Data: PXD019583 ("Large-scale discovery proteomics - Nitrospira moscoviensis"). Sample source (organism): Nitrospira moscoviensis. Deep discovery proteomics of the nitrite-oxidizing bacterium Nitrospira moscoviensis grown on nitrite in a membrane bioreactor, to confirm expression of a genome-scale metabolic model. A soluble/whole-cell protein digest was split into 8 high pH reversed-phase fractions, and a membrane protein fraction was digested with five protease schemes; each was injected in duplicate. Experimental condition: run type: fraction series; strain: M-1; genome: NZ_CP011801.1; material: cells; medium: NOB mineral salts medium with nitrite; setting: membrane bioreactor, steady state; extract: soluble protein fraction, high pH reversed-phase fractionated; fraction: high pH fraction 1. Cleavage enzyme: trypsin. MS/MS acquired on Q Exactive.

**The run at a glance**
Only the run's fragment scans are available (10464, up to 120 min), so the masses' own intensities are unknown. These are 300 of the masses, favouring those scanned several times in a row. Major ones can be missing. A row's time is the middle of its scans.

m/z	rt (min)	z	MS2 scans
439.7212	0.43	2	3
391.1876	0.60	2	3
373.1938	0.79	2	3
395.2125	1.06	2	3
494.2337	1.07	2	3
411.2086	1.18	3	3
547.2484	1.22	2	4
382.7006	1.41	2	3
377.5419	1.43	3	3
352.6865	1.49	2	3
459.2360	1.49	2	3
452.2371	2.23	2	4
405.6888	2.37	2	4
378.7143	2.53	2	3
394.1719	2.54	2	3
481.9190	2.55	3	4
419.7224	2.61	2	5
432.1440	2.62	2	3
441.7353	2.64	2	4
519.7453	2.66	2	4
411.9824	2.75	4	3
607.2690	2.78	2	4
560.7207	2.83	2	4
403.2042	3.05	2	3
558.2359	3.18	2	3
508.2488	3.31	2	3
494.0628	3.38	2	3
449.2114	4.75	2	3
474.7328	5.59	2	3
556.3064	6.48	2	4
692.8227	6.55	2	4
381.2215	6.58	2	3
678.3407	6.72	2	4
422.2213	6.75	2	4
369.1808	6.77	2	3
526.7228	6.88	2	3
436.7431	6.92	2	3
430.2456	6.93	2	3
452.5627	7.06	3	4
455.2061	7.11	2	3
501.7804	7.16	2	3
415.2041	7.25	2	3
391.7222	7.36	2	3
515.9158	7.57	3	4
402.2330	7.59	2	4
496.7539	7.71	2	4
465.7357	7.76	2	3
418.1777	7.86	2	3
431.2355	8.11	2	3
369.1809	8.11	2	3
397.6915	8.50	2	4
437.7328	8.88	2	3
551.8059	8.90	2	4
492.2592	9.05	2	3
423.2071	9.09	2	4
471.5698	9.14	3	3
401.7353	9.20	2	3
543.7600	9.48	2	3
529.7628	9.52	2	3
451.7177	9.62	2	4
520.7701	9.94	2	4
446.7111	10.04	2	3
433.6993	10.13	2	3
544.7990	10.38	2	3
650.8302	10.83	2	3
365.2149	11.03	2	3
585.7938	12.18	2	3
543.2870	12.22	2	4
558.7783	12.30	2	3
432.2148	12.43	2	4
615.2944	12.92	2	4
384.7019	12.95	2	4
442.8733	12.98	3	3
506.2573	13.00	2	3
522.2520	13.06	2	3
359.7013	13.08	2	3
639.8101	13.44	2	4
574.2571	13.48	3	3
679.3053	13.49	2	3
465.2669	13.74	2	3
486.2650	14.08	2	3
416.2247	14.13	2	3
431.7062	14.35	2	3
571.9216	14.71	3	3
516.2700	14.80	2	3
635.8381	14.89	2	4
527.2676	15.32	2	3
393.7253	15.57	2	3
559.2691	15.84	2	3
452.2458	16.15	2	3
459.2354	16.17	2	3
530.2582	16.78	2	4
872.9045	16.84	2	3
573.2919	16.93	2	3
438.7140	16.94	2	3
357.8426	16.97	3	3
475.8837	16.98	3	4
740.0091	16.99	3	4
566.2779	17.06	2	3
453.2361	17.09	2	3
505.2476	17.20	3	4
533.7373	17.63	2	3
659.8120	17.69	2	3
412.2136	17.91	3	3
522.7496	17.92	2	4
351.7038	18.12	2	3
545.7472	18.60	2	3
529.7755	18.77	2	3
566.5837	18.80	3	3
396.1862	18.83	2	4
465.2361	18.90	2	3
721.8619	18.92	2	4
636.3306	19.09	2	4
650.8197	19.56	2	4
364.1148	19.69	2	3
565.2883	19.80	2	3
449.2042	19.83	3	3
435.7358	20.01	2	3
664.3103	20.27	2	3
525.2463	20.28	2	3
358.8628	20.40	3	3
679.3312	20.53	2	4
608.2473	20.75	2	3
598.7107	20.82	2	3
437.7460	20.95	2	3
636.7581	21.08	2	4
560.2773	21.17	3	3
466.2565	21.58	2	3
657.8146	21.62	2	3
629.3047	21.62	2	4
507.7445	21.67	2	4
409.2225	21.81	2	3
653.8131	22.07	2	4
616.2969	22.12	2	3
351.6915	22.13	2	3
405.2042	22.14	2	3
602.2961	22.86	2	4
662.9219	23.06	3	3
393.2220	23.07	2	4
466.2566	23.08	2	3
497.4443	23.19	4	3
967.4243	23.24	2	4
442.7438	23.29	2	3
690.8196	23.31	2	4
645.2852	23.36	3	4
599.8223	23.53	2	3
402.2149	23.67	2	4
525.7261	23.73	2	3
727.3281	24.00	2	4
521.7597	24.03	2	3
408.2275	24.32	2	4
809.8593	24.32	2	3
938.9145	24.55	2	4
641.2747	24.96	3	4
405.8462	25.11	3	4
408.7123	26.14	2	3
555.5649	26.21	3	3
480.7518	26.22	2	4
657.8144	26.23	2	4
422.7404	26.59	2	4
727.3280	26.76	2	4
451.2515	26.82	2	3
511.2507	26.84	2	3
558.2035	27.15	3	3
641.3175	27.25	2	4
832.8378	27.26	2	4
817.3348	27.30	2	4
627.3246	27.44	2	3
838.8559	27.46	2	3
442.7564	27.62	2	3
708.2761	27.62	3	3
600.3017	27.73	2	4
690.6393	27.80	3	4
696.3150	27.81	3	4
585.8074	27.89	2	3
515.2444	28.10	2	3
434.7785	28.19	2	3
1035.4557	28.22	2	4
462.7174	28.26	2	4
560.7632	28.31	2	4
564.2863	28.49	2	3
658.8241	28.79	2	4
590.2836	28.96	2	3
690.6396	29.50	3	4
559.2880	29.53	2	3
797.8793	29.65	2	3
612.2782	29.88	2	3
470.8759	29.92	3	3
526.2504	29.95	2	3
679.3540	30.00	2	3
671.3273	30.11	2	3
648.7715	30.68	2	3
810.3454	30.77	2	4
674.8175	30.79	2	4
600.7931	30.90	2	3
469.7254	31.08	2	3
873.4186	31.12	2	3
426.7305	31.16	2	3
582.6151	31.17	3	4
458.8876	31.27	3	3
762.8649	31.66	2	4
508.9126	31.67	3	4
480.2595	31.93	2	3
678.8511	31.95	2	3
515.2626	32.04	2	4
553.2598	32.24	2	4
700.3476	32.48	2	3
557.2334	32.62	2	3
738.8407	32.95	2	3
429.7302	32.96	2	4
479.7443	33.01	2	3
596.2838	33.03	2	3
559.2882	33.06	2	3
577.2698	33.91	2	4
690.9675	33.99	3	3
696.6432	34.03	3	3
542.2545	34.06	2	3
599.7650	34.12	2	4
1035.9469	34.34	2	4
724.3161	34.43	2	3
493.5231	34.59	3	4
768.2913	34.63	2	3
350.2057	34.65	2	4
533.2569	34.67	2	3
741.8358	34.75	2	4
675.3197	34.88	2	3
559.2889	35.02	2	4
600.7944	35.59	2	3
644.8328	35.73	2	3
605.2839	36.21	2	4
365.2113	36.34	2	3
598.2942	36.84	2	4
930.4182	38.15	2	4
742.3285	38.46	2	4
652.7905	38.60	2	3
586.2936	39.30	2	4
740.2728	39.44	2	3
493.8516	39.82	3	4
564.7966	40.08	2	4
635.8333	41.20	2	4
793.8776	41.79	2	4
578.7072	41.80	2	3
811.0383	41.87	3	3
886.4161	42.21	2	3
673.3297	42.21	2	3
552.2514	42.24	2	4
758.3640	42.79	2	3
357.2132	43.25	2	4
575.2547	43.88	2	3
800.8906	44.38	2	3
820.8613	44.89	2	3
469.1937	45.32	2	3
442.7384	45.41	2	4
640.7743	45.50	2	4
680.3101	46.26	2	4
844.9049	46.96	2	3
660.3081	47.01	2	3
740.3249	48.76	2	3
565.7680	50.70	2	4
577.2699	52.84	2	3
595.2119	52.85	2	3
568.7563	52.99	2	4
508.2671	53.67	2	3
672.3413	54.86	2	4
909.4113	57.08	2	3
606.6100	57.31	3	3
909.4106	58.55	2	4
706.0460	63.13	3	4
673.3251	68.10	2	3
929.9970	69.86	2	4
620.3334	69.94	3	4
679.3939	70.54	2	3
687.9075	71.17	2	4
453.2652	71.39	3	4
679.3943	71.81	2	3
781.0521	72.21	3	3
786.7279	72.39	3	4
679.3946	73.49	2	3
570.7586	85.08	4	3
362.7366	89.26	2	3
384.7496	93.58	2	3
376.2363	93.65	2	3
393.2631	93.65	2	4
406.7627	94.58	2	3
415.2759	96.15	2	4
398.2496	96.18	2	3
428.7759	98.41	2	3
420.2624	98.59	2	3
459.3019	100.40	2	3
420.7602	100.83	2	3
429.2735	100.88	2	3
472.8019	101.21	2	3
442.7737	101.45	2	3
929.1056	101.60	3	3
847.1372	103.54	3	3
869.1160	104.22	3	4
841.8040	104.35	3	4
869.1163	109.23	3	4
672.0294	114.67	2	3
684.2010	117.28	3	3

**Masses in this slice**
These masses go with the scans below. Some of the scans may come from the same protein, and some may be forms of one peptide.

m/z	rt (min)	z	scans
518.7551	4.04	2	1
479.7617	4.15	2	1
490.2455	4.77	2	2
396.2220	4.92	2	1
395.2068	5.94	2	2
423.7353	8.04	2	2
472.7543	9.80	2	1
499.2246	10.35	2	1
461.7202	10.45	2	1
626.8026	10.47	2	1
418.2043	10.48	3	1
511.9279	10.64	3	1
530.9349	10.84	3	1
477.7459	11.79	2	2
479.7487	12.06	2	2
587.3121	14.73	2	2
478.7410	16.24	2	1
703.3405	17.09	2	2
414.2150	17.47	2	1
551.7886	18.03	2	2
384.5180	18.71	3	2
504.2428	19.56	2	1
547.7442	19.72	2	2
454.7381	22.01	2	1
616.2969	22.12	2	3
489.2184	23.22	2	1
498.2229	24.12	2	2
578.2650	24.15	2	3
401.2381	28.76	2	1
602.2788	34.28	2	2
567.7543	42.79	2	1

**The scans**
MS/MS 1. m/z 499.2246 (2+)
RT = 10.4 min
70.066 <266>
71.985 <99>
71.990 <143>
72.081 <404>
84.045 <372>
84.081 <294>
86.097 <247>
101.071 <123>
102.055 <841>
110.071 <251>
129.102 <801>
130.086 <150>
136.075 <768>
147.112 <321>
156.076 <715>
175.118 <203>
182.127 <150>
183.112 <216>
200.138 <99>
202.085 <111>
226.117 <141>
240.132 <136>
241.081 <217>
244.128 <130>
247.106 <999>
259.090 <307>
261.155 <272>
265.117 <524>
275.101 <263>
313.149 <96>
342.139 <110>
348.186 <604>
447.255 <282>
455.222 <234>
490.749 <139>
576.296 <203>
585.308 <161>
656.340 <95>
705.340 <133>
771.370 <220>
Proposed peptide: EYEEVSNK
Probability correct: 99%
Lower-ranked matches: none
Source protein: Energy-dependent translational throttle protein EttA (yjjK, A0A0K2GK24)
Assignments:
72.081  V immonium
84.045  E-H2O immonium
84.081  K-NH3 immonium
102.055  a1
129.102  y1-H2O
130.086  y1-NH3
136.075  Y immonium
147.112  y1
241.081  EE-H2O internal
244.128  y2-NH3
259.090  EE internal
261.155  y2
265.117  a2
275.101  b2-H2O
348.186  y3
447.255  y4
576.296  y5
705.340  y6

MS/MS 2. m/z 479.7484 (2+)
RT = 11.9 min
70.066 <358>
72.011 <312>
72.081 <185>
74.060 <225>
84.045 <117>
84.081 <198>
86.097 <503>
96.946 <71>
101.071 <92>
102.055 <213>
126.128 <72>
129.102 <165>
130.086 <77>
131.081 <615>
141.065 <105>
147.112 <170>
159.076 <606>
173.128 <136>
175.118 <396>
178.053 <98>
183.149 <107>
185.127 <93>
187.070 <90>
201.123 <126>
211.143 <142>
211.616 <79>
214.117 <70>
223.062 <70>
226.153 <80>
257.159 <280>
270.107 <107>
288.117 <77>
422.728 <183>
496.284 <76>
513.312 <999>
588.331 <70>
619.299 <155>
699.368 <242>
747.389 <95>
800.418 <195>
Proposed peptide: SATGEPLQR
Probability correct: 95%
Lower-ranked matches: none
Source protein: Deoxyribodipyrimidine photo-lyase (phrA, A0A0K2G6U9)
Assignments:
70.066  P immonium
74.060  T immonium
84.045  E-H2O immonium
86.097  L/I immonium
101.071  Q immonium
102.055  E immonium
131.081  a2
141.065  b2-H2O
159.076  b2
175.118  y1
183.149  PL-CO internal
187.070  GE internal
211.143  PL internal
257.159  y4 2+
270.107  TGE-H2O internal
288.117  TGE internal
496.284  y4-NH3
513.312  y4
699.368  y6
800.418  y7

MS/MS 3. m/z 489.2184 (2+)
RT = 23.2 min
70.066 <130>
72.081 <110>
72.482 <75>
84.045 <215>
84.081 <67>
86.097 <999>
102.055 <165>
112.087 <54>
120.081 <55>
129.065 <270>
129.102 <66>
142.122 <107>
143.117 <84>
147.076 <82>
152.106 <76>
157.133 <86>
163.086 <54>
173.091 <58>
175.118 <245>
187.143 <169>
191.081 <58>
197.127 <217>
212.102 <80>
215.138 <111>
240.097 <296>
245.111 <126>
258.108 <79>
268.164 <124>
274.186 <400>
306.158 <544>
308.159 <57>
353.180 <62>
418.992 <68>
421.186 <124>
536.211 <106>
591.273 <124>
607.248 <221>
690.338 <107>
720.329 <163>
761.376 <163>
Proposed peptide: EQLADDMR
Probability correct: 99%
Lower-ranked matches: none
Source protein: Putative helicase (NITMOv2_3787, A0A0K2GGT4)
Assignments:
84.045  E-H2O immonium
86.097  L/I immonium
102.055  a1
112.087  R-NH3 immonium
175.118  y1
240.097  b2-H2O
258.108  b2
306.158  y2
353.180  b3-H2O
421.186  y3
536.211  y4
607.248  y5
720.329  y6

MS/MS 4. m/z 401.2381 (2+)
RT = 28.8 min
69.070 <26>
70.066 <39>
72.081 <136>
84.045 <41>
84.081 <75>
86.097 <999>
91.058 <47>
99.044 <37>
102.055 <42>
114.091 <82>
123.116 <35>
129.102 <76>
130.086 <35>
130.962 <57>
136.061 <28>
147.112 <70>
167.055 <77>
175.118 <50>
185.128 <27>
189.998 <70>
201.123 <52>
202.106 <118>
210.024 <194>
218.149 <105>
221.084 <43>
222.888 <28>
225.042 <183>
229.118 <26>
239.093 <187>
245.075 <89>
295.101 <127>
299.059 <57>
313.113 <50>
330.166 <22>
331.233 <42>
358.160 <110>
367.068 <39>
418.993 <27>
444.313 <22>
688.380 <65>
Proposed peptide: DELLALK
Probability correct: 35%
Lower-ranked matches: none
Source protein: Uncharacterized protein (NITMOv2_4135, A0A0K2GIS9), if the peptide is right
Assignments:
84.045  E-H2O immonium
84.081  K-NH3 immonium
86.097  L/I immonium
102.055  E immonium
129.102  y1-H2O
130.086  y1-NH3
147.112  y1
245.075  b2
330.166  a3
331.233  y3
358.160  b3
444.313  y4

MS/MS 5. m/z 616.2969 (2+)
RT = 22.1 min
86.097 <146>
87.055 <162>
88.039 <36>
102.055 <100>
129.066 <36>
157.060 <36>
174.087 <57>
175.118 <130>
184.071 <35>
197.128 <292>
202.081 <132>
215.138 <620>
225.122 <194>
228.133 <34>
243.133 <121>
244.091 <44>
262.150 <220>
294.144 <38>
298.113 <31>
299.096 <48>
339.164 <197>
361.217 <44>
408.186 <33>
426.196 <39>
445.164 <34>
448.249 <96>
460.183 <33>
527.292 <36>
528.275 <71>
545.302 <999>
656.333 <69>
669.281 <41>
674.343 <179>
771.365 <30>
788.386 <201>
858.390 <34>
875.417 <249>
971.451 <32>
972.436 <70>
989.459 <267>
Proposed peptide: ELNSNEPSVSR
Probability correct: 99%
Lower-ranked matches: none
Source protein: Bifunctional purine biosynthesis protein PurH (purH, A0A0K2GBZ2)
Assignments:
86.097  L/I immonium
87.055  N immonium
102.055  a1
174.087  NS-CO internal
175.118  y1
184.071  NS-H2O internal
202.081  NS internal
215.138  a2
225.122  b2-H2O
228.133  LN internal
243.133  b2
244.091  NE internal
262.150  y2
339.164  b3-H2O
361.217  y3
426.196  b4-H2O
445.164  NSNE internal
448.249  y4
527.292  y5-H2O
528.275  y5-NH3
545.302  y5
656.333  y6-H2O
669.281  b6-H2O
674.343  y6
771.365  y7-NH3
788.386  y7
858.390  y8-NH3
875.417  y8
971.451  y9-H2O
972.436  y9-NH3
989.459  y9

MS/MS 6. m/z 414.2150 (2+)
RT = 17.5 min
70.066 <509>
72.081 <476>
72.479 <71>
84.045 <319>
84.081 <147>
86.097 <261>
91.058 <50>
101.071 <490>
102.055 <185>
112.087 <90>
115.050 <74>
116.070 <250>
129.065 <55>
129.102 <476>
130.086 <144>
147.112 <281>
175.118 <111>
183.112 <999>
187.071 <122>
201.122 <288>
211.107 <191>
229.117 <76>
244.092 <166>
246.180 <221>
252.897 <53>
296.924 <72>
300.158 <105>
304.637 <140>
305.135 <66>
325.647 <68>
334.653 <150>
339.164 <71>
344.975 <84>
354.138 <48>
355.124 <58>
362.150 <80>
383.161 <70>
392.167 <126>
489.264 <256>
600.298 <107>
Proposed peptide: [-17.0265]-QVQGGEVK
Probability correct: 60%
Lower-ranked matches: none
Source protein: Bifunctional purine biosynthesis protein PurH (purH, A0A0K2GBZ2), if the peptide is right
Assignments:
72.081  V immonium
84.045  a1
84.081  K-NH3 immonium
101.071  Q immonium
102.055  E immonium
115.050  GG internal
129.102  y1-H2O
130.086  y1-NH3
147.112  y1
183.112  a2
187.071  GE internal
201.122  EV-CO internal
211.107  b2
229.117  EV internal
244.092  GGE internal
246.180  y2
300.158  y6-H2O 2+
339.164  b3
489.264  y5
600.298  y6-NH3

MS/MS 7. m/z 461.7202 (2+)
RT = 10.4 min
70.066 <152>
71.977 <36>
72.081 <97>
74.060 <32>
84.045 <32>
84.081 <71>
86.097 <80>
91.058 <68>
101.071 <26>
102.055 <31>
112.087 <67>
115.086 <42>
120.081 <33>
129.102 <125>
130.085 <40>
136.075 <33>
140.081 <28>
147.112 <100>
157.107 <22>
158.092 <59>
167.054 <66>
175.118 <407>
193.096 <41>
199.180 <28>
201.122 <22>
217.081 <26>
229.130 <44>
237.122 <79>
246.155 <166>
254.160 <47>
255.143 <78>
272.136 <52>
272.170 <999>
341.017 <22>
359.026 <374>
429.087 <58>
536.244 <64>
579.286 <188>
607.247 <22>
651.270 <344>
Proposed peptide: TYDRDPR
Probability correct: 80%
Lower-ranked matches: none
Source protein: Glutamine synthetase (glnA, A0A0K2G9R8), if the peptide is right
Assignments:
70.066  P immonium
74.060  a1
112.087  R-NH3 immonium
136.075  Y immonium
157.107  y1-H2O
158.092  y1-NH3
175.118  y1
237.122  a2
254.160  y2-H2O
255.143  y2-NH3
272.136  DR internal
272.170  y2
536.244  b4
651.270  b5

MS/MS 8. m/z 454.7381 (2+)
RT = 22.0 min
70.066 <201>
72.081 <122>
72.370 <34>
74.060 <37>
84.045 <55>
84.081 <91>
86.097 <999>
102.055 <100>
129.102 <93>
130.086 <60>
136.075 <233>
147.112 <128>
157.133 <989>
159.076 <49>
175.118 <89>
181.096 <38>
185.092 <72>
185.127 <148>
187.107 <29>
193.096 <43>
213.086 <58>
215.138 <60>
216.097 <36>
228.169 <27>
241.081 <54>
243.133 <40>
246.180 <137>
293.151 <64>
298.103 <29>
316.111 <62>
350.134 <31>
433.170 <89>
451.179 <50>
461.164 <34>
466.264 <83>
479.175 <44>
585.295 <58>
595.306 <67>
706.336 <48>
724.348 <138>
Proposed peptide: AIEEGYVK
Probability correct: 95%
Lower-ranked matches: none
Source protein: Putative helicase (NITMOv2_3787, A0A0K2GGT4)
Assignments:
72.081  V immonium
84.045  E-H2O immonium
84.081  K-NH3 immonium
86.097  L/I immonium
102.055  E immonium
129.102  y1-H2O
130.086  y1-NH3
136.075  Y immonium
147.112  y1
157.133  a2
185.127  b2
215.138  IE-CO internal
228.169  y2-H2O
243.133  IE internal
246.180  y2
298.103  EEG-H2O internal
316.111  EEG internal
350.134  EGY internal
466.264  y4
479.175  EEGY internal
595.306  y5
706.336  y6-H2O
724.348  y6

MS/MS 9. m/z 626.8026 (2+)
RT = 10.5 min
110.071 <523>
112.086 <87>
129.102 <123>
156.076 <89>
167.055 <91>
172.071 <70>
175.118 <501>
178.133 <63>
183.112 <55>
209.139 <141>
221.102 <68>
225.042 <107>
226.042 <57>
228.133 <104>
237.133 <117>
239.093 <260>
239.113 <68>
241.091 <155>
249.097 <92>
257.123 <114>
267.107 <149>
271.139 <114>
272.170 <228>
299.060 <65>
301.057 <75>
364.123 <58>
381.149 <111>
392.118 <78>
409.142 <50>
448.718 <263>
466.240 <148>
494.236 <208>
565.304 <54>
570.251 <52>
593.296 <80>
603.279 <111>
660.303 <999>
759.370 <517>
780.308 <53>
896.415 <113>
Proposed peptide: INEHVGGANADR
Probability correct: 99%
Lower-ranked matches: none
Source protein: Putative helicase (NITMOv2_3787, A0A0K2GGT4)
Assignments:
110.071  H immonium
112.086  R-NH3 immonium
175.118  y1
209.139  HV-CO internal
228.133  b2
237.133  HV internal
239.113  EH-CO internal
249.097  EH-H2O internal
257.123  ANA internal
267.107  EH internal
381.149  NEH internal
448.718  y9 2+
466.240  a4
494.236  b4
565.304  a5
593.296  b5
603.279  y6
660.303  y7
759.370  y8

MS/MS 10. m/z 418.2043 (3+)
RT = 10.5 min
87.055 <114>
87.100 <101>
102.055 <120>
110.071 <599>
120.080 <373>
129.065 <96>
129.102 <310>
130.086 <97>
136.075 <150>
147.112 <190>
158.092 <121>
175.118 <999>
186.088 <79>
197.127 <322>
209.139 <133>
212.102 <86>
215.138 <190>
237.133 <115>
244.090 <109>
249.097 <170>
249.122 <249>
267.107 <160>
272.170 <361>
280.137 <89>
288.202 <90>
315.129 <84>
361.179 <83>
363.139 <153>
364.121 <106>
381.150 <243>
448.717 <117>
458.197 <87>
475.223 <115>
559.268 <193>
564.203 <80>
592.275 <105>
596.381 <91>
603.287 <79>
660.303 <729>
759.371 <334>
The same neutral mass as scan 9, at another charge and at about the same time. Shared peaks include scan 9's y1, y6, y7, y8 and y9 2+.
Proposed peptide: INEHVGGANADR
Probability correct: 99%
Lower-ranked matches: none
Source protein: Putative helicase (NITMOv2_3787, A0A0K2GGT4)
Assignments:
87.055  N immonium
102.055  E immonium
110.071  H immonium
129.065  GA internal
158.092  y1-NH3
175.118  y1
186.088  AN internal
209.139  HV-CO internal
237.133  HV internal
244.090  NE internal
249.097  EH-H2O internal
267.107  EH internal
361.179  y3
363.139  NEH-H2O internal
381.150  NEH internal
448.717  y9 2+
458.197  y4-NH3
475.223  y4
603.287  y6
660.303  y7
759.371  y8

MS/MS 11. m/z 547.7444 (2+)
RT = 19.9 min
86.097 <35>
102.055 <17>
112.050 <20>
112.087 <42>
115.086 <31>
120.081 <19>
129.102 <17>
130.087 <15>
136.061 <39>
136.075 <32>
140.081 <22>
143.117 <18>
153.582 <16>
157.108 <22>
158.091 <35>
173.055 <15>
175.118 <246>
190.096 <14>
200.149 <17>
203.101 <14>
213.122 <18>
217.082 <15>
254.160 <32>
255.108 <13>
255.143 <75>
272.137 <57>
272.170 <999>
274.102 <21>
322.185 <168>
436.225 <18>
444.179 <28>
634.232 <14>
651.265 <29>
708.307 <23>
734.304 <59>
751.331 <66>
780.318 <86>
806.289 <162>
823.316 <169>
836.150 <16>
Proposed peptide: [+43.0058]-ETYDRDPR
Probability correct: 85%
Lower-ranked matches: none
Source protein: Glutamine synthetase (glnA, A0A0K2G9R8)
Assignments:
102.055  E immonium
112.087  R-NH3 immonium
136.075  Y immonium
157.108  y1-H2O
158.091  y1-NH3
173.055  b1
175.118  y1
254.160  y2-H2O
255.143  y2-NH3
272.170  y2
274.102  b2
806.289  b6-NH3
823.316  b6

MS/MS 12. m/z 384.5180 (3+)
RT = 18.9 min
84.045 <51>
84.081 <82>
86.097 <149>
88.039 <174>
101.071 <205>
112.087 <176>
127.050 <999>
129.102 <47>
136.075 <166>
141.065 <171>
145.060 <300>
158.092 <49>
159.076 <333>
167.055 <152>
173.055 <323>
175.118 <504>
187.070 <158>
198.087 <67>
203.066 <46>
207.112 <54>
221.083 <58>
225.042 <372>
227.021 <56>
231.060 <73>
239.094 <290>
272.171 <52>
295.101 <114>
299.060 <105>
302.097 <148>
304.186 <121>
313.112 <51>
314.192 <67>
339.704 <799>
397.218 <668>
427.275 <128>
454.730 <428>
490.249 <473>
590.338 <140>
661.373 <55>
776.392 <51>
Proposed peptide: GDADDAYIRR
Probability correct: 99%
Lower-ranked matches: none
Source protein: Cell division protein ZapA (NITMOv2_4172, A0A0K2GIV8)
Assignments:
86.097  L/I immonium
88.039  D immonium
112.087  R-NH3 immonium
136.075  Y immonium
145.060  a2
158.092  y1-NH3
159.076  DA-CO internal
173.055  b2
175.118  y1
187.070  DA internal
203.066  DD-CO internal
231.060  DD internal
302.097  DAD internal
304.186  y4 2+
314.192  y2-NH3
339.704  y5 2+
397.218  y6 2+
427.275  y3-NH3
454.730  y7 2+
490.249  y8 2+
590.338  y4-NH3
661.373  y5-NH3

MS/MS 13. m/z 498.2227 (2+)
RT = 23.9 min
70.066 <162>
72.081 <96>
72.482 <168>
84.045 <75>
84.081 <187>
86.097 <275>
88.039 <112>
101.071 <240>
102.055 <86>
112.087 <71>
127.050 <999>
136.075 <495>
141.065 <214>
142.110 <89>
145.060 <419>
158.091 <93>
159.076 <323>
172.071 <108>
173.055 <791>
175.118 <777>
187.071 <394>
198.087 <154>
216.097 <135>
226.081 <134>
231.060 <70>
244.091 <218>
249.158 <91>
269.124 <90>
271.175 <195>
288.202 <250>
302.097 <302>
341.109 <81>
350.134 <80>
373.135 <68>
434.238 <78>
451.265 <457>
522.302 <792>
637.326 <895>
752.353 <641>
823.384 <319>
Proposed peptide: GDADDAYIR
Probability correct: 99%
Lower-ranked matches: none
Source protein: Cell division protein ZapA (NITMOv2_4172, A0A0K2GIV8)
Assignments:
86.097  L/I immonium
88.039  D immonium
112.087  R-NH3 immonium
136.075  Y immonium
145.060  a2
158.091  y1-NH3
159.076  DA-CO internal
173.055  b2
175.118  y1
187.071  DA internal
216.097  a3
226.081  b3-H2O
231.060  DD internal
244.091  b3
271.175  y2-NH3
288.202  y2
302.097  DAD internal
341.109  b4-H2O
350.134  DAY internal
373.135  ADDA internal
434.238  y3-NH3
451.265  y3
522.302  y4
637.326  y5
752.353  y6
823.384  y7

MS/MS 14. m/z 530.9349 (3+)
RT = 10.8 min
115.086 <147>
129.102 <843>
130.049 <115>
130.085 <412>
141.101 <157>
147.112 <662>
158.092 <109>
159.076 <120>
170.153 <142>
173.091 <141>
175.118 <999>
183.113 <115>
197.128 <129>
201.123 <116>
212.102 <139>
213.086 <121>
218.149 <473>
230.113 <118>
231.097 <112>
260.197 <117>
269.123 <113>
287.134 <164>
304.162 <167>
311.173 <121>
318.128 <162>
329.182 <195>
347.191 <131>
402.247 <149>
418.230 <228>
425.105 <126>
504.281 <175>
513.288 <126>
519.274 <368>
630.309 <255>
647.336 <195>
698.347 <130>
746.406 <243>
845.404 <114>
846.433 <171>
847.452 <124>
Proposed peptide: [+57.0215]-KAETQTEVQTAEAK
Probability correct: 30%
Lower-ranked matches: KAE[+57.0215]TQTEVQTAEAK, 20%; KAETQTE[+57.0215]VQTAEAK, 10%; K[+57.0215]AETQTEVQTAEAK, 5%
Source protein: Iron-sulfur cluster assembly scaffold protein IscU (iscU, A0A0K2GID4), if the peptide is right
Assignments, taking the likeliest candidate:
129.102  y1-H2O
130.085  y1-NH3
147.112  y1
173.091  TA internal
201.123  y2-NH3
212.102  TQ-H2O internal
213.086  ET-H2O internal
218.149  y2
230.113  TQ internal
231.097  ET internal
329.182  y3-H2O
347.191  y3
418.230  y4
519.274  y5
630.309  y6-NH3
647.336  y6
698.347  b6-H2O
746.406  y7
845.404  b7

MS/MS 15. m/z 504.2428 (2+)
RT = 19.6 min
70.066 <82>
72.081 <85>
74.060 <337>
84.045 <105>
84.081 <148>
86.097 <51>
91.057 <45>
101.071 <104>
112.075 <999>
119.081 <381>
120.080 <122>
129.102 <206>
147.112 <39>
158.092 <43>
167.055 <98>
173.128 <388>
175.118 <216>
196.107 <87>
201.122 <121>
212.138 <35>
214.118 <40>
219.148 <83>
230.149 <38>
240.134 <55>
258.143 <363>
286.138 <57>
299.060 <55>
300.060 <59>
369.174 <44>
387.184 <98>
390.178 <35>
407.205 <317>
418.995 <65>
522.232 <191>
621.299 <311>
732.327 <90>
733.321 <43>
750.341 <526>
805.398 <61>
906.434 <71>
Proposed peptide: TK[+27.9949]EVDTMR
Probability correct: 75%
Lower-ranked matches: [+27.9949]-TKEVDTMR, 10%
Source protein: Glutamine synthetase (glnA, A0A0K2G9R8)
Assignments, taking the likeliest candidate:
72.081  V immonium
74.060  a1
84.045  E-H2O immonium
158.092  y1-NH3
175.118  y1
230.149  a2
240.134  b2-H2O
258.143  b2
286.138  K[+27.9949]E internal
369.174  b3-H2O
387.184  b3
390.178  y3-NH3
407.205  y3
522.232  y4
621.299  y5
732.327  y6-H2O
733.321  y6-NH3
750.341  y6
906.434  y7

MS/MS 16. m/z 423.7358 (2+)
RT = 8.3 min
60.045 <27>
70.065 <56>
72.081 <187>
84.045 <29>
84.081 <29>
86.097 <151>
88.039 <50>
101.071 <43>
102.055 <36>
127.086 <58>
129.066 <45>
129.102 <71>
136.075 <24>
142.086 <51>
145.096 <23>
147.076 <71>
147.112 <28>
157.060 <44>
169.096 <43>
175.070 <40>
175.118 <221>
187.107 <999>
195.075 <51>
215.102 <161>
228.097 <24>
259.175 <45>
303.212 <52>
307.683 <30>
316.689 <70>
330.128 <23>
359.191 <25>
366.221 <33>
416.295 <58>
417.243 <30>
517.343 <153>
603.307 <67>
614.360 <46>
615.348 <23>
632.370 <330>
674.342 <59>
Proposed peptide: DVDTLKR
Probability correct: 99%
Lower-ranked matches: none
Source protein: Uncharacterized protein (NITMOv2_4428, A0A0K2GIL4)
Assignments:
72.081  V immonium
84.081  K-NH3 immonium
86.097  L/I immonium
88.039  a1
175.118  y1
187.107  a2
215.102  b2
259.175  y4 2+
303.212  y2
307.683  y5-H2O 2+
316.689  y5 2+
330.128  b3
366.221  y6 2+
416.295  y3
517.343  y4
614.360  y5-H2O
615.348  y5-NH3
632.370  y5

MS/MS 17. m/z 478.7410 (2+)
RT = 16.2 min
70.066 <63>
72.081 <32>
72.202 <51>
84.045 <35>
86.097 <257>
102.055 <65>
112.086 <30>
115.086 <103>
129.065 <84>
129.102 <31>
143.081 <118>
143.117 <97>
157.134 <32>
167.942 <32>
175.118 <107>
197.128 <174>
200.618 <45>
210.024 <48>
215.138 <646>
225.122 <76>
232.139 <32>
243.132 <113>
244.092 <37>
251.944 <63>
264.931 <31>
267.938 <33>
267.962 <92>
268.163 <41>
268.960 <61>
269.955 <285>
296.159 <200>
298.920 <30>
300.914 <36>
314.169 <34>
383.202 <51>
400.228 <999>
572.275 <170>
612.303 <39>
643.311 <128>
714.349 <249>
Proposed peptide: EIAAGDPAGR
Probability correct: 99%
Lower-ranked matches: none
Source protein: O-methyltransferase, family 2:Generic methyltransferase (NITMOv2_1322, A0A0K2G9Y2)
Assignments:
70.066  P immonium
84.045  E-H2O immonium
86.097  L/I immonium
102.055  a1
112.086  R-NH3 immonium
115.086  AA-CO internal
129.065  AG internal
143.081  AA internal
175.118  y1
215.138  a2
225.122  b2-H2O
232.139  y2
243.132  b2
244.092  AGD internal
296.159  b3-H2O
314.169  b3
383.202  y4-NH3
400.228  y4
572.275  y6
643.311  y7
714.349  y8

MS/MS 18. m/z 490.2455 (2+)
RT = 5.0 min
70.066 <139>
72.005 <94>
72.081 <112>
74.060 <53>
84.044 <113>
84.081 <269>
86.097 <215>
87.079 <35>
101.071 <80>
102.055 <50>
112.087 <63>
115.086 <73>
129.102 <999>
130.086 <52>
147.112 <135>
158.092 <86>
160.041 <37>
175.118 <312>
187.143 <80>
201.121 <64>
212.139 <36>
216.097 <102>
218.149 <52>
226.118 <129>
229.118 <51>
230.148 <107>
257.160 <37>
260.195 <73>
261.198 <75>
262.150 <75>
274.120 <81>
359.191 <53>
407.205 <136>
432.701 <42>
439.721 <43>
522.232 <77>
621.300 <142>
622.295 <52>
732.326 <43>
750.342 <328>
Proposed peptide: TKEVDTMR
Probability correct: 99%
Lower-ranked matches: none
Source protein: Glutamine synthetase (glnA, A0A0K2G9R8)
Assignments:
72.081  V immonium
74.060  a1
84.044  E-H2O immonium
84.081  K-NH3 immonium
102.055  E immonium
112.087  R-NH3 immonium
158.092  y1-NH3
175.118  y1
212.139  b2-H2O
230.148  b2
359.191  b3
407.205  y3
439.721  y7 2+
522.232  y4
621.300  y5
732.326  y6-H2O
750.342  y6

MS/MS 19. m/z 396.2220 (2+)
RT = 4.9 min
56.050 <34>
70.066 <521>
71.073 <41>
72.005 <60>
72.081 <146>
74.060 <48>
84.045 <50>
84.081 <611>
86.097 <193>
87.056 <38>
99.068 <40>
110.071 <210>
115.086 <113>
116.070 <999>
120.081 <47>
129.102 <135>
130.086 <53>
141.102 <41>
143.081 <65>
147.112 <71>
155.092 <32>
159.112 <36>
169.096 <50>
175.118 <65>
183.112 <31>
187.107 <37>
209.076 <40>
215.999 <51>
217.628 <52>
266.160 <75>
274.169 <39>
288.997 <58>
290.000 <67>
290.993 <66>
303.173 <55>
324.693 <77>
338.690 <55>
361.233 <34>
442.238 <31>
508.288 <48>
Proposed peptide: HKIEPAP
Probability correct: 90%
Lower-ranked matches: none
Source protein: Putative Cation efflux system protein CzcB (NITMOv2_3909, A0A0K2GH59)
Assignments:
70.066  P immonium
84.045  E-H2O immonium
84.081  K-NH3 immonium
86.097  L/I immonium
110.071  H immonium
116.070  y1
169.096  y2-H2O
187.107  y2
266.160  b2
303.173  b5 2+
338.690  b6 2+
361.233  b3-H2O
508.288  b4

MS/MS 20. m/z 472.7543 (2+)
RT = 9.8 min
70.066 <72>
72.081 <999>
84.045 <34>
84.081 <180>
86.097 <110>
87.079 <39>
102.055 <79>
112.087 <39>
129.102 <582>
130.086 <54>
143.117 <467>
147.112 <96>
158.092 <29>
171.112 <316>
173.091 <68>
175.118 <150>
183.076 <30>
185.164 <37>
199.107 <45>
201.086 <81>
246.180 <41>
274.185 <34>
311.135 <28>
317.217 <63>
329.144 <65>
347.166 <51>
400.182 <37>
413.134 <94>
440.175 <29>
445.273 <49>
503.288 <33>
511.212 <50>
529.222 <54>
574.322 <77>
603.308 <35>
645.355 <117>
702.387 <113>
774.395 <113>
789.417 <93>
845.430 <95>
Proposed peptide: VAEAEQAVK
Probability correct: 99%
Lower-ranked matches: none
Source protein: Uncharacterized protein (NITMOv2_3773, A0A0K2GH35)
Assignments:
72.081  V immonium
84.045  E-H2O immonium
84.081  K-NH3 immonium
102.055  E immonium
129.102  y1-H2O
130.086  y1-NH3
143.117  a2
147.112  y1
171.112  b2
173.091  AE-CO internal
183.076  AE-H2O internal
201.086  AE internal
246.180  y2
311.135  AEQ-H2O internal
317.217  y3
329.144  AEQ internal
400.182  AEQA internal
445.273  y4
574.322  y5
645.355  y6
774.395  y7
845.430  y8

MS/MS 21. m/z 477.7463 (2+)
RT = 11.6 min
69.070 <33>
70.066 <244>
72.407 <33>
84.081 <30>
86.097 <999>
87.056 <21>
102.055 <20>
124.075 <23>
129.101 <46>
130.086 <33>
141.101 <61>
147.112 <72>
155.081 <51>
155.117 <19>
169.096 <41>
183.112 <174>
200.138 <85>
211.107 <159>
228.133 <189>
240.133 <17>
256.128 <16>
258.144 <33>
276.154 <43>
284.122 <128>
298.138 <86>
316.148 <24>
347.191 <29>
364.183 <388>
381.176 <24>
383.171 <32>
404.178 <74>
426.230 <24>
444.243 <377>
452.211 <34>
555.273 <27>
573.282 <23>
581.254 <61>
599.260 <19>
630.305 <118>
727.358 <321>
Proposed peptide: INPGEPAEK
Probability correct: 99%
Lower-ranked matches: none
Source protein: Glutamine synthetase (glnA, A0A0K2G9R8)
Assignments:
70.066  P immonium
84.081  K-NH3 immonium
86.097  L/I immonium
87.056  N immonium
102.055  E immonium
129.101  y1-H2O
130.086  y1-NH3
141.101  PA-CO internal
147.112  y1
155.081  PG internal
169.096  PA internal
200.138  a2
211.107  b2-NH3
228.133  b2
258.144  y2-H2O
276.154  y2
284.122  PGE internal
298.138  EPA internal
347.191  y3
364.183  y7 2+
381.176  PGEP internal
426.230  y4-H2O
444.243  y4
452.211  PGEPA internal
555.273  y5-H2O
573.282  y5
581.254  PGEPAE internal
630.305  y6
727.358  y7

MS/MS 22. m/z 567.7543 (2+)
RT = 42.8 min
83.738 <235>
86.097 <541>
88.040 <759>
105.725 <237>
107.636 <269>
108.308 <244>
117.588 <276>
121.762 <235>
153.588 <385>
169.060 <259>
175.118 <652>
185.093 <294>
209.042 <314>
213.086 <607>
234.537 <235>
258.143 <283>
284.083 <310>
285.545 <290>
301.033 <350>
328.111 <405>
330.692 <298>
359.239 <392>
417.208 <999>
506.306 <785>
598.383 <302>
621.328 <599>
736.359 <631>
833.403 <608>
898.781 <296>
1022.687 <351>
Proposed peptide: EGDPDDFAIR
Probability correct: 99%
Lower-ranked matches: none
Source protein: Putative ABC transporter, permease component, Macrolide export permease protein (macC, A0A0K2G8X1)
Assignments:
86.097  L/I immonium
88.040  D immonium
169.060  b2-H2O
175.118  y1
185.093  DP-CO internal
213.086  DP internal
284.083  b3-H2O
328.111  DPD internal
359.239  y3
417.208  y7 2+
506.306  y4
621.328  y5
736.359  y6
833.403  y7

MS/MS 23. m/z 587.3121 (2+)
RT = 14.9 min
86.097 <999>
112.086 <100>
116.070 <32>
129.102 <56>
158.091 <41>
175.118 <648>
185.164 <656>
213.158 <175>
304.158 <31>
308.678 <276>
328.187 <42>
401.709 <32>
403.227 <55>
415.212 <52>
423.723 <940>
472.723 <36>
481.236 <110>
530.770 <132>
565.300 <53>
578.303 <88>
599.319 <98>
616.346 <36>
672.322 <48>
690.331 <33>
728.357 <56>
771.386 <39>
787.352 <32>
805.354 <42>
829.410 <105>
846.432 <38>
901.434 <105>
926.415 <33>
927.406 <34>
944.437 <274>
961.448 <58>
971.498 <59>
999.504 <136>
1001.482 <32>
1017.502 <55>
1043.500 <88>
Proposed peptide: IVDTEGRVER
Probability correct: 99%
Lower-ranked matches: none
Source protein: Large ribosomal subunit protein bL31 (rpmE, A0A0K2G8I7)
Assignments:
86.097  L/I immonium
112.086  R-NH3 immonium
158.091  y1-NH3
175.118  y1
185.164  a2
213.158  b2
304.158  y2
308.678  y5 2+
328.187  b3
403.227  y3
415.212  y7-NH3 2+
423.723  y7 2+
472.723  y8-NH3 2+
481.236  y8 2+
530.770  y9 2+
578.303  precursor-H2O 2+
599.319  y5-NH3
616.346  y5
728.357  y6-NH3
829.410  y7-NH3
846.432  y7
944.437  y8-NH3
999.504  b9
1043.500  y9-NH3

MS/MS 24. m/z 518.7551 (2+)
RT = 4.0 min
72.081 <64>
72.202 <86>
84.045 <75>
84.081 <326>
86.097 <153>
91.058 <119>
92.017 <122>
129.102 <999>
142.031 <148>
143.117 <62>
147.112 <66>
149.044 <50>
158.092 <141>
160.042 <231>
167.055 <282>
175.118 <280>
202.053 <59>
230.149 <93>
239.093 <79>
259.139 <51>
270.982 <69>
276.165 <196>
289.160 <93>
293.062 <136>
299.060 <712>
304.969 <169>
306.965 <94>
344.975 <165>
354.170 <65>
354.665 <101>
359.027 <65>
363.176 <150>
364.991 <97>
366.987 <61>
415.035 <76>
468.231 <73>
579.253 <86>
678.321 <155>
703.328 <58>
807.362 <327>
Proposed peptide: TKEVDTM[+57.0215]R
Probability correct: 40%
Lower-ranked matches: TKEVD[+57.0215]TMR, 35%
Source protein: Glutamine synthetase (glnA, A0A0K2G9R8), if the peptide is right
Assignments, taking the likeliest candidate:
72.081  V immonium
84.045  E-H2O immonium
84.081  K-NH3 immonium
158.092  y1-NH3
175.118  y1
230.149  b2
363.176  y2
468.231  y7 2+
579.253  y4
678.321  y5
807.362  y6

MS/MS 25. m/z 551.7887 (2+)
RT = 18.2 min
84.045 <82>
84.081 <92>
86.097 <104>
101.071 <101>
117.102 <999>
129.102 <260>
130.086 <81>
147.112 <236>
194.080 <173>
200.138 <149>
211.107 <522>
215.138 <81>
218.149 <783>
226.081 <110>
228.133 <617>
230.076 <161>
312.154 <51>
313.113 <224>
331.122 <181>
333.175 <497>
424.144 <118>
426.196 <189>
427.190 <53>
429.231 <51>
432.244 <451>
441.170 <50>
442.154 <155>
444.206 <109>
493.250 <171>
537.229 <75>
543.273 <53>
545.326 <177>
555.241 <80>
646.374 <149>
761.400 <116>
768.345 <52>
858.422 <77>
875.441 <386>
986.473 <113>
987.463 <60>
Proposed peptide: VQNDTIVDAK
Probability correct: 99%
Lower-ranked matches: none
Source protein: Iron-sulfur cluster assembly scaffold protein IscU (iscU, A0A0K2GID4)
Assignments:
84.045  Q-NH3 immonium
84.081  K-NH3 immonium
86.097  L/I immonium
101.071  Q immonium
129.102  y1-H2O
130.086  y1-NH3
147.112  y1
200.138  a2
211.107  b2-NH3
215.138  TI internal
218.149  y2
228.133  b2
230.076  ND internal
313.113  NDT-H2O internal
331.122  NDT internal
333.175  y3
429.231  DTIV internal
432.244  y4
444.206  NDTI internal
493.250  y9-H2O 2+
543.273  precursor-NH3 2+
545.326  y5
646.374  y6
761.400  y7
858.422  y8-NH3
875.441  y8
986.473  y9-NH3

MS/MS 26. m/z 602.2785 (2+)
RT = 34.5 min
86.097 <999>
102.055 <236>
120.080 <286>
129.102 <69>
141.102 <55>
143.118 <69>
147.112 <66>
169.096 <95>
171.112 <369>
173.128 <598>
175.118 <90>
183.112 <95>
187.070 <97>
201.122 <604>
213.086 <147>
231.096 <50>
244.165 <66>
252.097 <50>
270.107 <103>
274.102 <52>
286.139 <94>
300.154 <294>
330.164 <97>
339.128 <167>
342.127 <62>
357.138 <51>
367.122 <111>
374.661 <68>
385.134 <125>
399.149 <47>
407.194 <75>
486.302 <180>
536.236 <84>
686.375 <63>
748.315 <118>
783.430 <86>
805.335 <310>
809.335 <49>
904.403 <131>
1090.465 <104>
Proposed peptide: IGEVGPDEMEK
Probability correct: 99%
Lower-ranked matches: none
Source protein: Energy-dependent translational throttle protein EttA (yjjK, A0A0K2GK24)
Assignments:
86.097  L/I immonium
102.055  E immonium
129.102  y1-H2O
143.118  a2
147.112  y1
171.112  b2
187.070  GE internal
213.086  PD internal
270.107  GPD internal
286.139  GEV internal
300.154  b3
342.127  PDE internal
374.661  y6 2+
399.149  GPDE internal
407.194  y3
536.236  y4
748.315  y6
805.335  y7
904.403  y8
1090.465  y10

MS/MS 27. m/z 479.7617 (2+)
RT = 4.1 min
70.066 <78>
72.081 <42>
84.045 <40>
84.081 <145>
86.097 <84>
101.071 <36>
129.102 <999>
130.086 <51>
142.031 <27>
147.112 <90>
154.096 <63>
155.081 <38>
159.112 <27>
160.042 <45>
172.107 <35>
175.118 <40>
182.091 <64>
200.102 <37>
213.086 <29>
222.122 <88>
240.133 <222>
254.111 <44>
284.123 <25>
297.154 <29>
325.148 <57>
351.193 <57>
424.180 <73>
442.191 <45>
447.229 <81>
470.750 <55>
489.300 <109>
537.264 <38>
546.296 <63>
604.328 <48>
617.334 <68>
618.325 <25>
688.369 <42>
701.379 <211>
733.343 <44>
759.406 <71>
Proposed peptide: EKPDAGTIK
Probability correct: 99%
Lower-ranked matches: none
Source protein: Energy-dependent translational throttle protein EttA (yjjK, A0A0K2GK24)
Assignments:
70.066  P immonium
84.045  E-H2O immonium
84.081  K-NH3 immonium
86.097  L/I immonium
129.102  y1-H2O
130.086  y1-NH3
147.112  y1
240.133  b2-H2O
284.123  PDA internal
351.193  y7 2+
442.191  PDAGT internal
489.300  y5
604.328  y6
701.379  y7

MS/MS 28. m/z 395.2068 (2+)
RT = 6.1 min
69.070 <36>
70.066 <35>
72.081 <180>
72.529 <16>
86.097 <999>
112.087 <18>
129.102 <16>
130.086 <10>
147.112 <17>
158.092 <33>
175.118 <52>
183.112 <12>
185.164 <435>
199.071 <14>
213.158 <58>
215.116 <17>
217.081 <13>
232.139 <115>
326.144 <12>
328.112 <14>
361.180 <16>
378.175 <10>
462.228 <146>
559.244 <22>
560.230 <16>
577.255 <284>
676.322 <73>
Relative to scan 23, this peptide measures about 384.21 Da lighter. Shared peaks include scan 23's b2 and y1. Moved by the same mass: scan 23's y5 to 232.139 (y2 here), y7 to 462.228 (y4 here).
Proposed peptide: IVDTEGR
Probability correct: 99%
Lower-ranked matches: none
Source protein: Large ribosomal subunit protein bL31 (rpmE, A0A0K2G8I7)
Assignments:
72.081  V immonium
86.097  L/I immonium
112.087  R-NH3 immonium
158.092  y1-NH3
175.118  y1
185.164  a2
199.071  DT-H2O internal
213.158  b2
217.081  DT internal
232.139  y2
361.180  y3
462.228  y4
559.244  y5-H2O
560.230  y5-NH3
577.255  y5
676.322  y6

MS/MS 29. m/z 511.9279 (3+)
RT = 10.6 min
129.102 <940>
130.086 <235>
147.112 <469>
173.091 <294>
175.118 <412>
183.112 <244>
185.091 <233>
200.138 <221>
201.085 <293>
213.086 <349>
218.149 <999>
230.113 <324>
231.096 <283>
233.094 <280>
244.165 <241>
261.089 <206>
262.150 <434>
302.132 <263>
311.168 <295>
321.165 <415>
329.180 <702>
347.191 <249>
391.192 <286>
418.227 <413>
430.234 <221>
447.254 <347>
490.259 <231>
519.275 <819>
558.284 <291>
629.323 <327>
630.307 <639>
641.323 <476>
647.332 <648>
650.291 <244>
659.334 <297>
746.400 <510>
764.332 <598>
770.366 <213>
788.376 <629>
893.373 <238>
Proposed peptide: KAETQTEVQTAEAK
Probability correct: 99%
Lower-ranked matches: none
Source protein: Iron-sulfur cluster assembly scaffold protein IscU (iscU, A0A0K2GID4)
Assignments:
129.102  y1-H2O
130.086  y1-NH3
147.112  y1
173.091  TA internal
183.112  b2-NH3
200.138  b2
201.085  AE internal
213.086  ET-H2O internal
218.149  y2
230.113  TQ internal
231.096  ET internal
302.132  AET internal
311.168  b3-H2O
321.165  b6-H2O 2+
329.180  b3
347.191  y3
418.227  y4
519.275  y5
558.284  b5
629.323  y6-H2O
630.307  y6-NH3
641.323  b6-H2O
647.332  y6
659.334  b6
746.400  y7
770.366  b7-H2O
788.376  b7

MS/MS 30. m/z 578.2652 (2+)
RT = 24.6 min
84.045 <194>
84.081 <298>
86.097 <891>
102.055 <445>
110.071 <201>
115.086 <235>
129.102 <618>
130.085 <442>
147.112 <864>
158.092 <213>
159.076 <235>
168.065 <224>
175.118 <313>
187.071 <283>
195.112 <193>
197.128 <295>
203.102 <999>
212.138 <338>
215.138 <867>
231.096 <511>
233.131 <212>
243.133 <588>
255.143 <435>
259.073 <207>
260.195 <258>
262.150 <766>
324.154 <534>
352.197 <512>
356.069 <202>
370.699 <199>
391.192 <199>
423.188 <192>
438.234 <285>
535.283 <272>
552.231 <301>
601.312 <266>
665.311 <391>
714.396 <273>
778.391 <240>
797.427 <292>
Proposed peptide: TEM[+15.9949]ILEM[+15.9949]EK
Probability correct: 99%
Lower-ranked matches: none
Source protein: Glutamine synthetase (glnA, A0A0K2G9R8)
Assignments:
84.045  E-H2O immonium
84.081  K-NH3 immonium
86.097  L/I immonium
102.055  E immonium
129.102  y1-H2O
130.085  y1-NH3
147.112  y1
203.102  a2
231.096  b2
324.154  y5-H2O 2+
423.188  y3
552.231  y4
601.312  y5-CH4SO
665.311  y5
714.396  y6-CH4SO
778.391  y6

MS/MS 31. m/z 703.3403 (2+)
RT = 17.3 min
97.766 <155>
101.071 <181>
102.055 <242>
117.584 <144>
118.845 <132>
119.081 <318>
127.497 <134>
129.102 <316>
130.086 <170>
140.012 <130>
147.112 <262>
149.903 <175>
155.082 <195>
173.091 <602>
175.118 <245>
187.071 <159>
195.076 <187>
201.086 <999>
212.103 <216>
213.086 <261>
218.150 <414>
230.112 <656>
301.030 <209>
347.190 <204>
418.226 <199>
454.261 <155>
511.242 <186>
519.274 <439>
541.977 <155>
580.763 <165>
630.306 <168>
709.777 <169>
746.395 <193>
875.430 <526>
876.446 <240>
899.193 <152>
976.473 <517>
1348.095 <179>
Relative to scan 29, the neutral mass is about 128.10 Da lighter. The peaks in common include that scan's y1, y2, y3, y4, y5 and y7. Shifted by that mass: scan 29's b3 to 201.086 (b2 here).
Proposed peptide: AETQTEVQTAEAK
Probability correct: 99%
Lower-ranked matches: none
Source protein: Iron-sulfur cluster assembly scaffold protein IscU (iscU, A0A0K2GID4)
Assignments:
101.071  Q immonium
102.055  E immonium
129.102  y1-H2O
130.086  y1-NH3
147.112  y1
173.091  a2
201.086  b2
212.103  TQ-H2O internal
218.150  y2
230.112  TQ internal
347.190  y3
418.226  y4
519.274  y5
630.306  y6-NH3
746.395  y7
875.430  y8
976.473  y9

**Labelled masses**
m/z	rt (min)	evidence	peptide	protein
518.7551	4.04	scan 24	TKEVDTM[+57.0215]R (only a guess)	glnA, if the peptide is right
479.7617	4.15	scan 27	EKPDAGTIK	yjjK
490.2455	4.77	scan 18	TKEVDTMR	glnA
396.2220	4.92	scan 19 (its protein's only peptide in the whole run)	HKIEPAP	Putative Cation efflux system protein CzcB (A0A0K2GH59) (rests on one peptide)
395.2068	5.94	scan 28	IVDTEGR	rpmE
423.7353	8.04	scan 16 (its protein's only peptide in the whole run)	DVDTLKR	Uncharacterized protein (A0A0K2GIL4) (rests on one peptide)
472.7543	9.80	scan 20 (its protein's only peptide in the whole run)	VAEAEQAVK	Uncharacterized protein (A0A0K2GH35) (rests on one peptide)
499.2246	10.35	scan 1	EYEEVSNK	yjjK
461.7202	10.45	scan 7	TYDRDPR (uncertain)	glnA, if the peptide is right
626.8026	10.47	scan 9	INEHVGGANADR	Putative helicase (A0A0K2GGT4)
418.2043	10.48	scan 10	INEHVGGANADR	Putative helicase (A0A0K2GGT4)
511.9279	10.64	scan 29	KAETQTEVQTAEAK	iscU
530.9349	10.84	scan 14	[+57.0215]-KAETQTEVQTAEAK (only a guess)	iscU, if the peptide is right
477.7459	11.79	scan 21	INPGEPAEK	glnA
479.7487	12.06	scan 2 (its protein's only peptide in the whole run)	SATGEPLQR	phrA (rests on one peptide)
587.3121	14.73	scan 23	IVDTEGRVER	rpmE
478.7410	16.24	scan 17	EIAAGDPAGR	O-methyltransferase, family 2:Generic methyltransferase (A0A0K2G9Y2)
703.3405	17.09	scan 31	AETQTEVQTAEAK	iscU
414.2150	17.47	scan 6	[-17.0265]-QVQGGEVK (uncertain)	purH, if the peptide is right
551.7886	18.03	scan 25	VQNDTIVDAK	iscU
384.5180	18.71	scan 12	GDADDAYIRR	Cell division protein ZapA (A0A0K2GIV8)
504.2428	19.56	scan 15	TK[+27.9949]EVDTMR (site uncertain)	glnA
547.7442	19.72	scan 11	[+43.0058]-ETYDRDPR	glnA
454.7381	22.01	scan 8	AIEEGYVK	Putative helicase (A0A0K2GGT4)
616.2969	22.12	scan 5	ELNSNEPSVSR	purH
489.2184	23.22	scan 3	EQLADDMR	Putative helicase (A0A0K2GGT4)
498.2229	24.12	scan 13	GDADDAYIR	Cell division protein ZapA (A0A0K2GIV8)
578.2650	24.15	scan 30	TEM[+15.9949]ILEM[+15.9949]EK	glnA
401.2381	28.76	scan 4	DELLALK (only a guess)	Uncharacterized protein (A0A0K2GIS9), if the peptide is right
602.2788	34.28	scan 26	IGEVGPDEMEK	yjjK
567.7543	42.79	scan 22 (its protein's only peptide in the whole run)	EGDPDDFAIR	macC (rests on one peptide)

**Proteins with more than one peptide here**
- Scans 1, 26 and 27: 3 peptides of Energy-dependent translational throttle protein EttA (yjjK, A0A0K2GK24). These scans cover residues 107-125 and 378-386 of its 560 residues.
- Scans 3, 8, 9 and 10: 3 peptides of Putative helicase (NITMOv2_3787, A0A0K2GGT4). These scans cover residues 76-83, 204-211 and 552-563 of its 593 residues.
- Scans 11, 15, 18, 21 and 30: 4 peptides of Glutamine synthetase (glnA, A0A0K2G9R8). These scans cover residues 99-106, 192-200, 386-394 and 448-455 of its 469 residues. Scans 7 and 24 may belong here too.
- Scans 12 and 13: 2 peptides of Cell division protein ZapA (NITMOv2_4172, A0A0K2GIV8). These scans cover residues 18-27 of its 98 residues.
- Scans 23 and 28: 2 peptides of Large ribosomal subunit protein bL31 (rpmE, A0A0K2G8I7). These scans cover residues 49-58 of its 68 residues.
- Scans 25, 29 and 31: 3 peptides of Iron-sulfur cluster assembly scaffold protein IscU (iscU, A0A0K2GID4). These scans cover residues 47-56 and 123-136 of its 136 residues. Scan 14 may belong here too.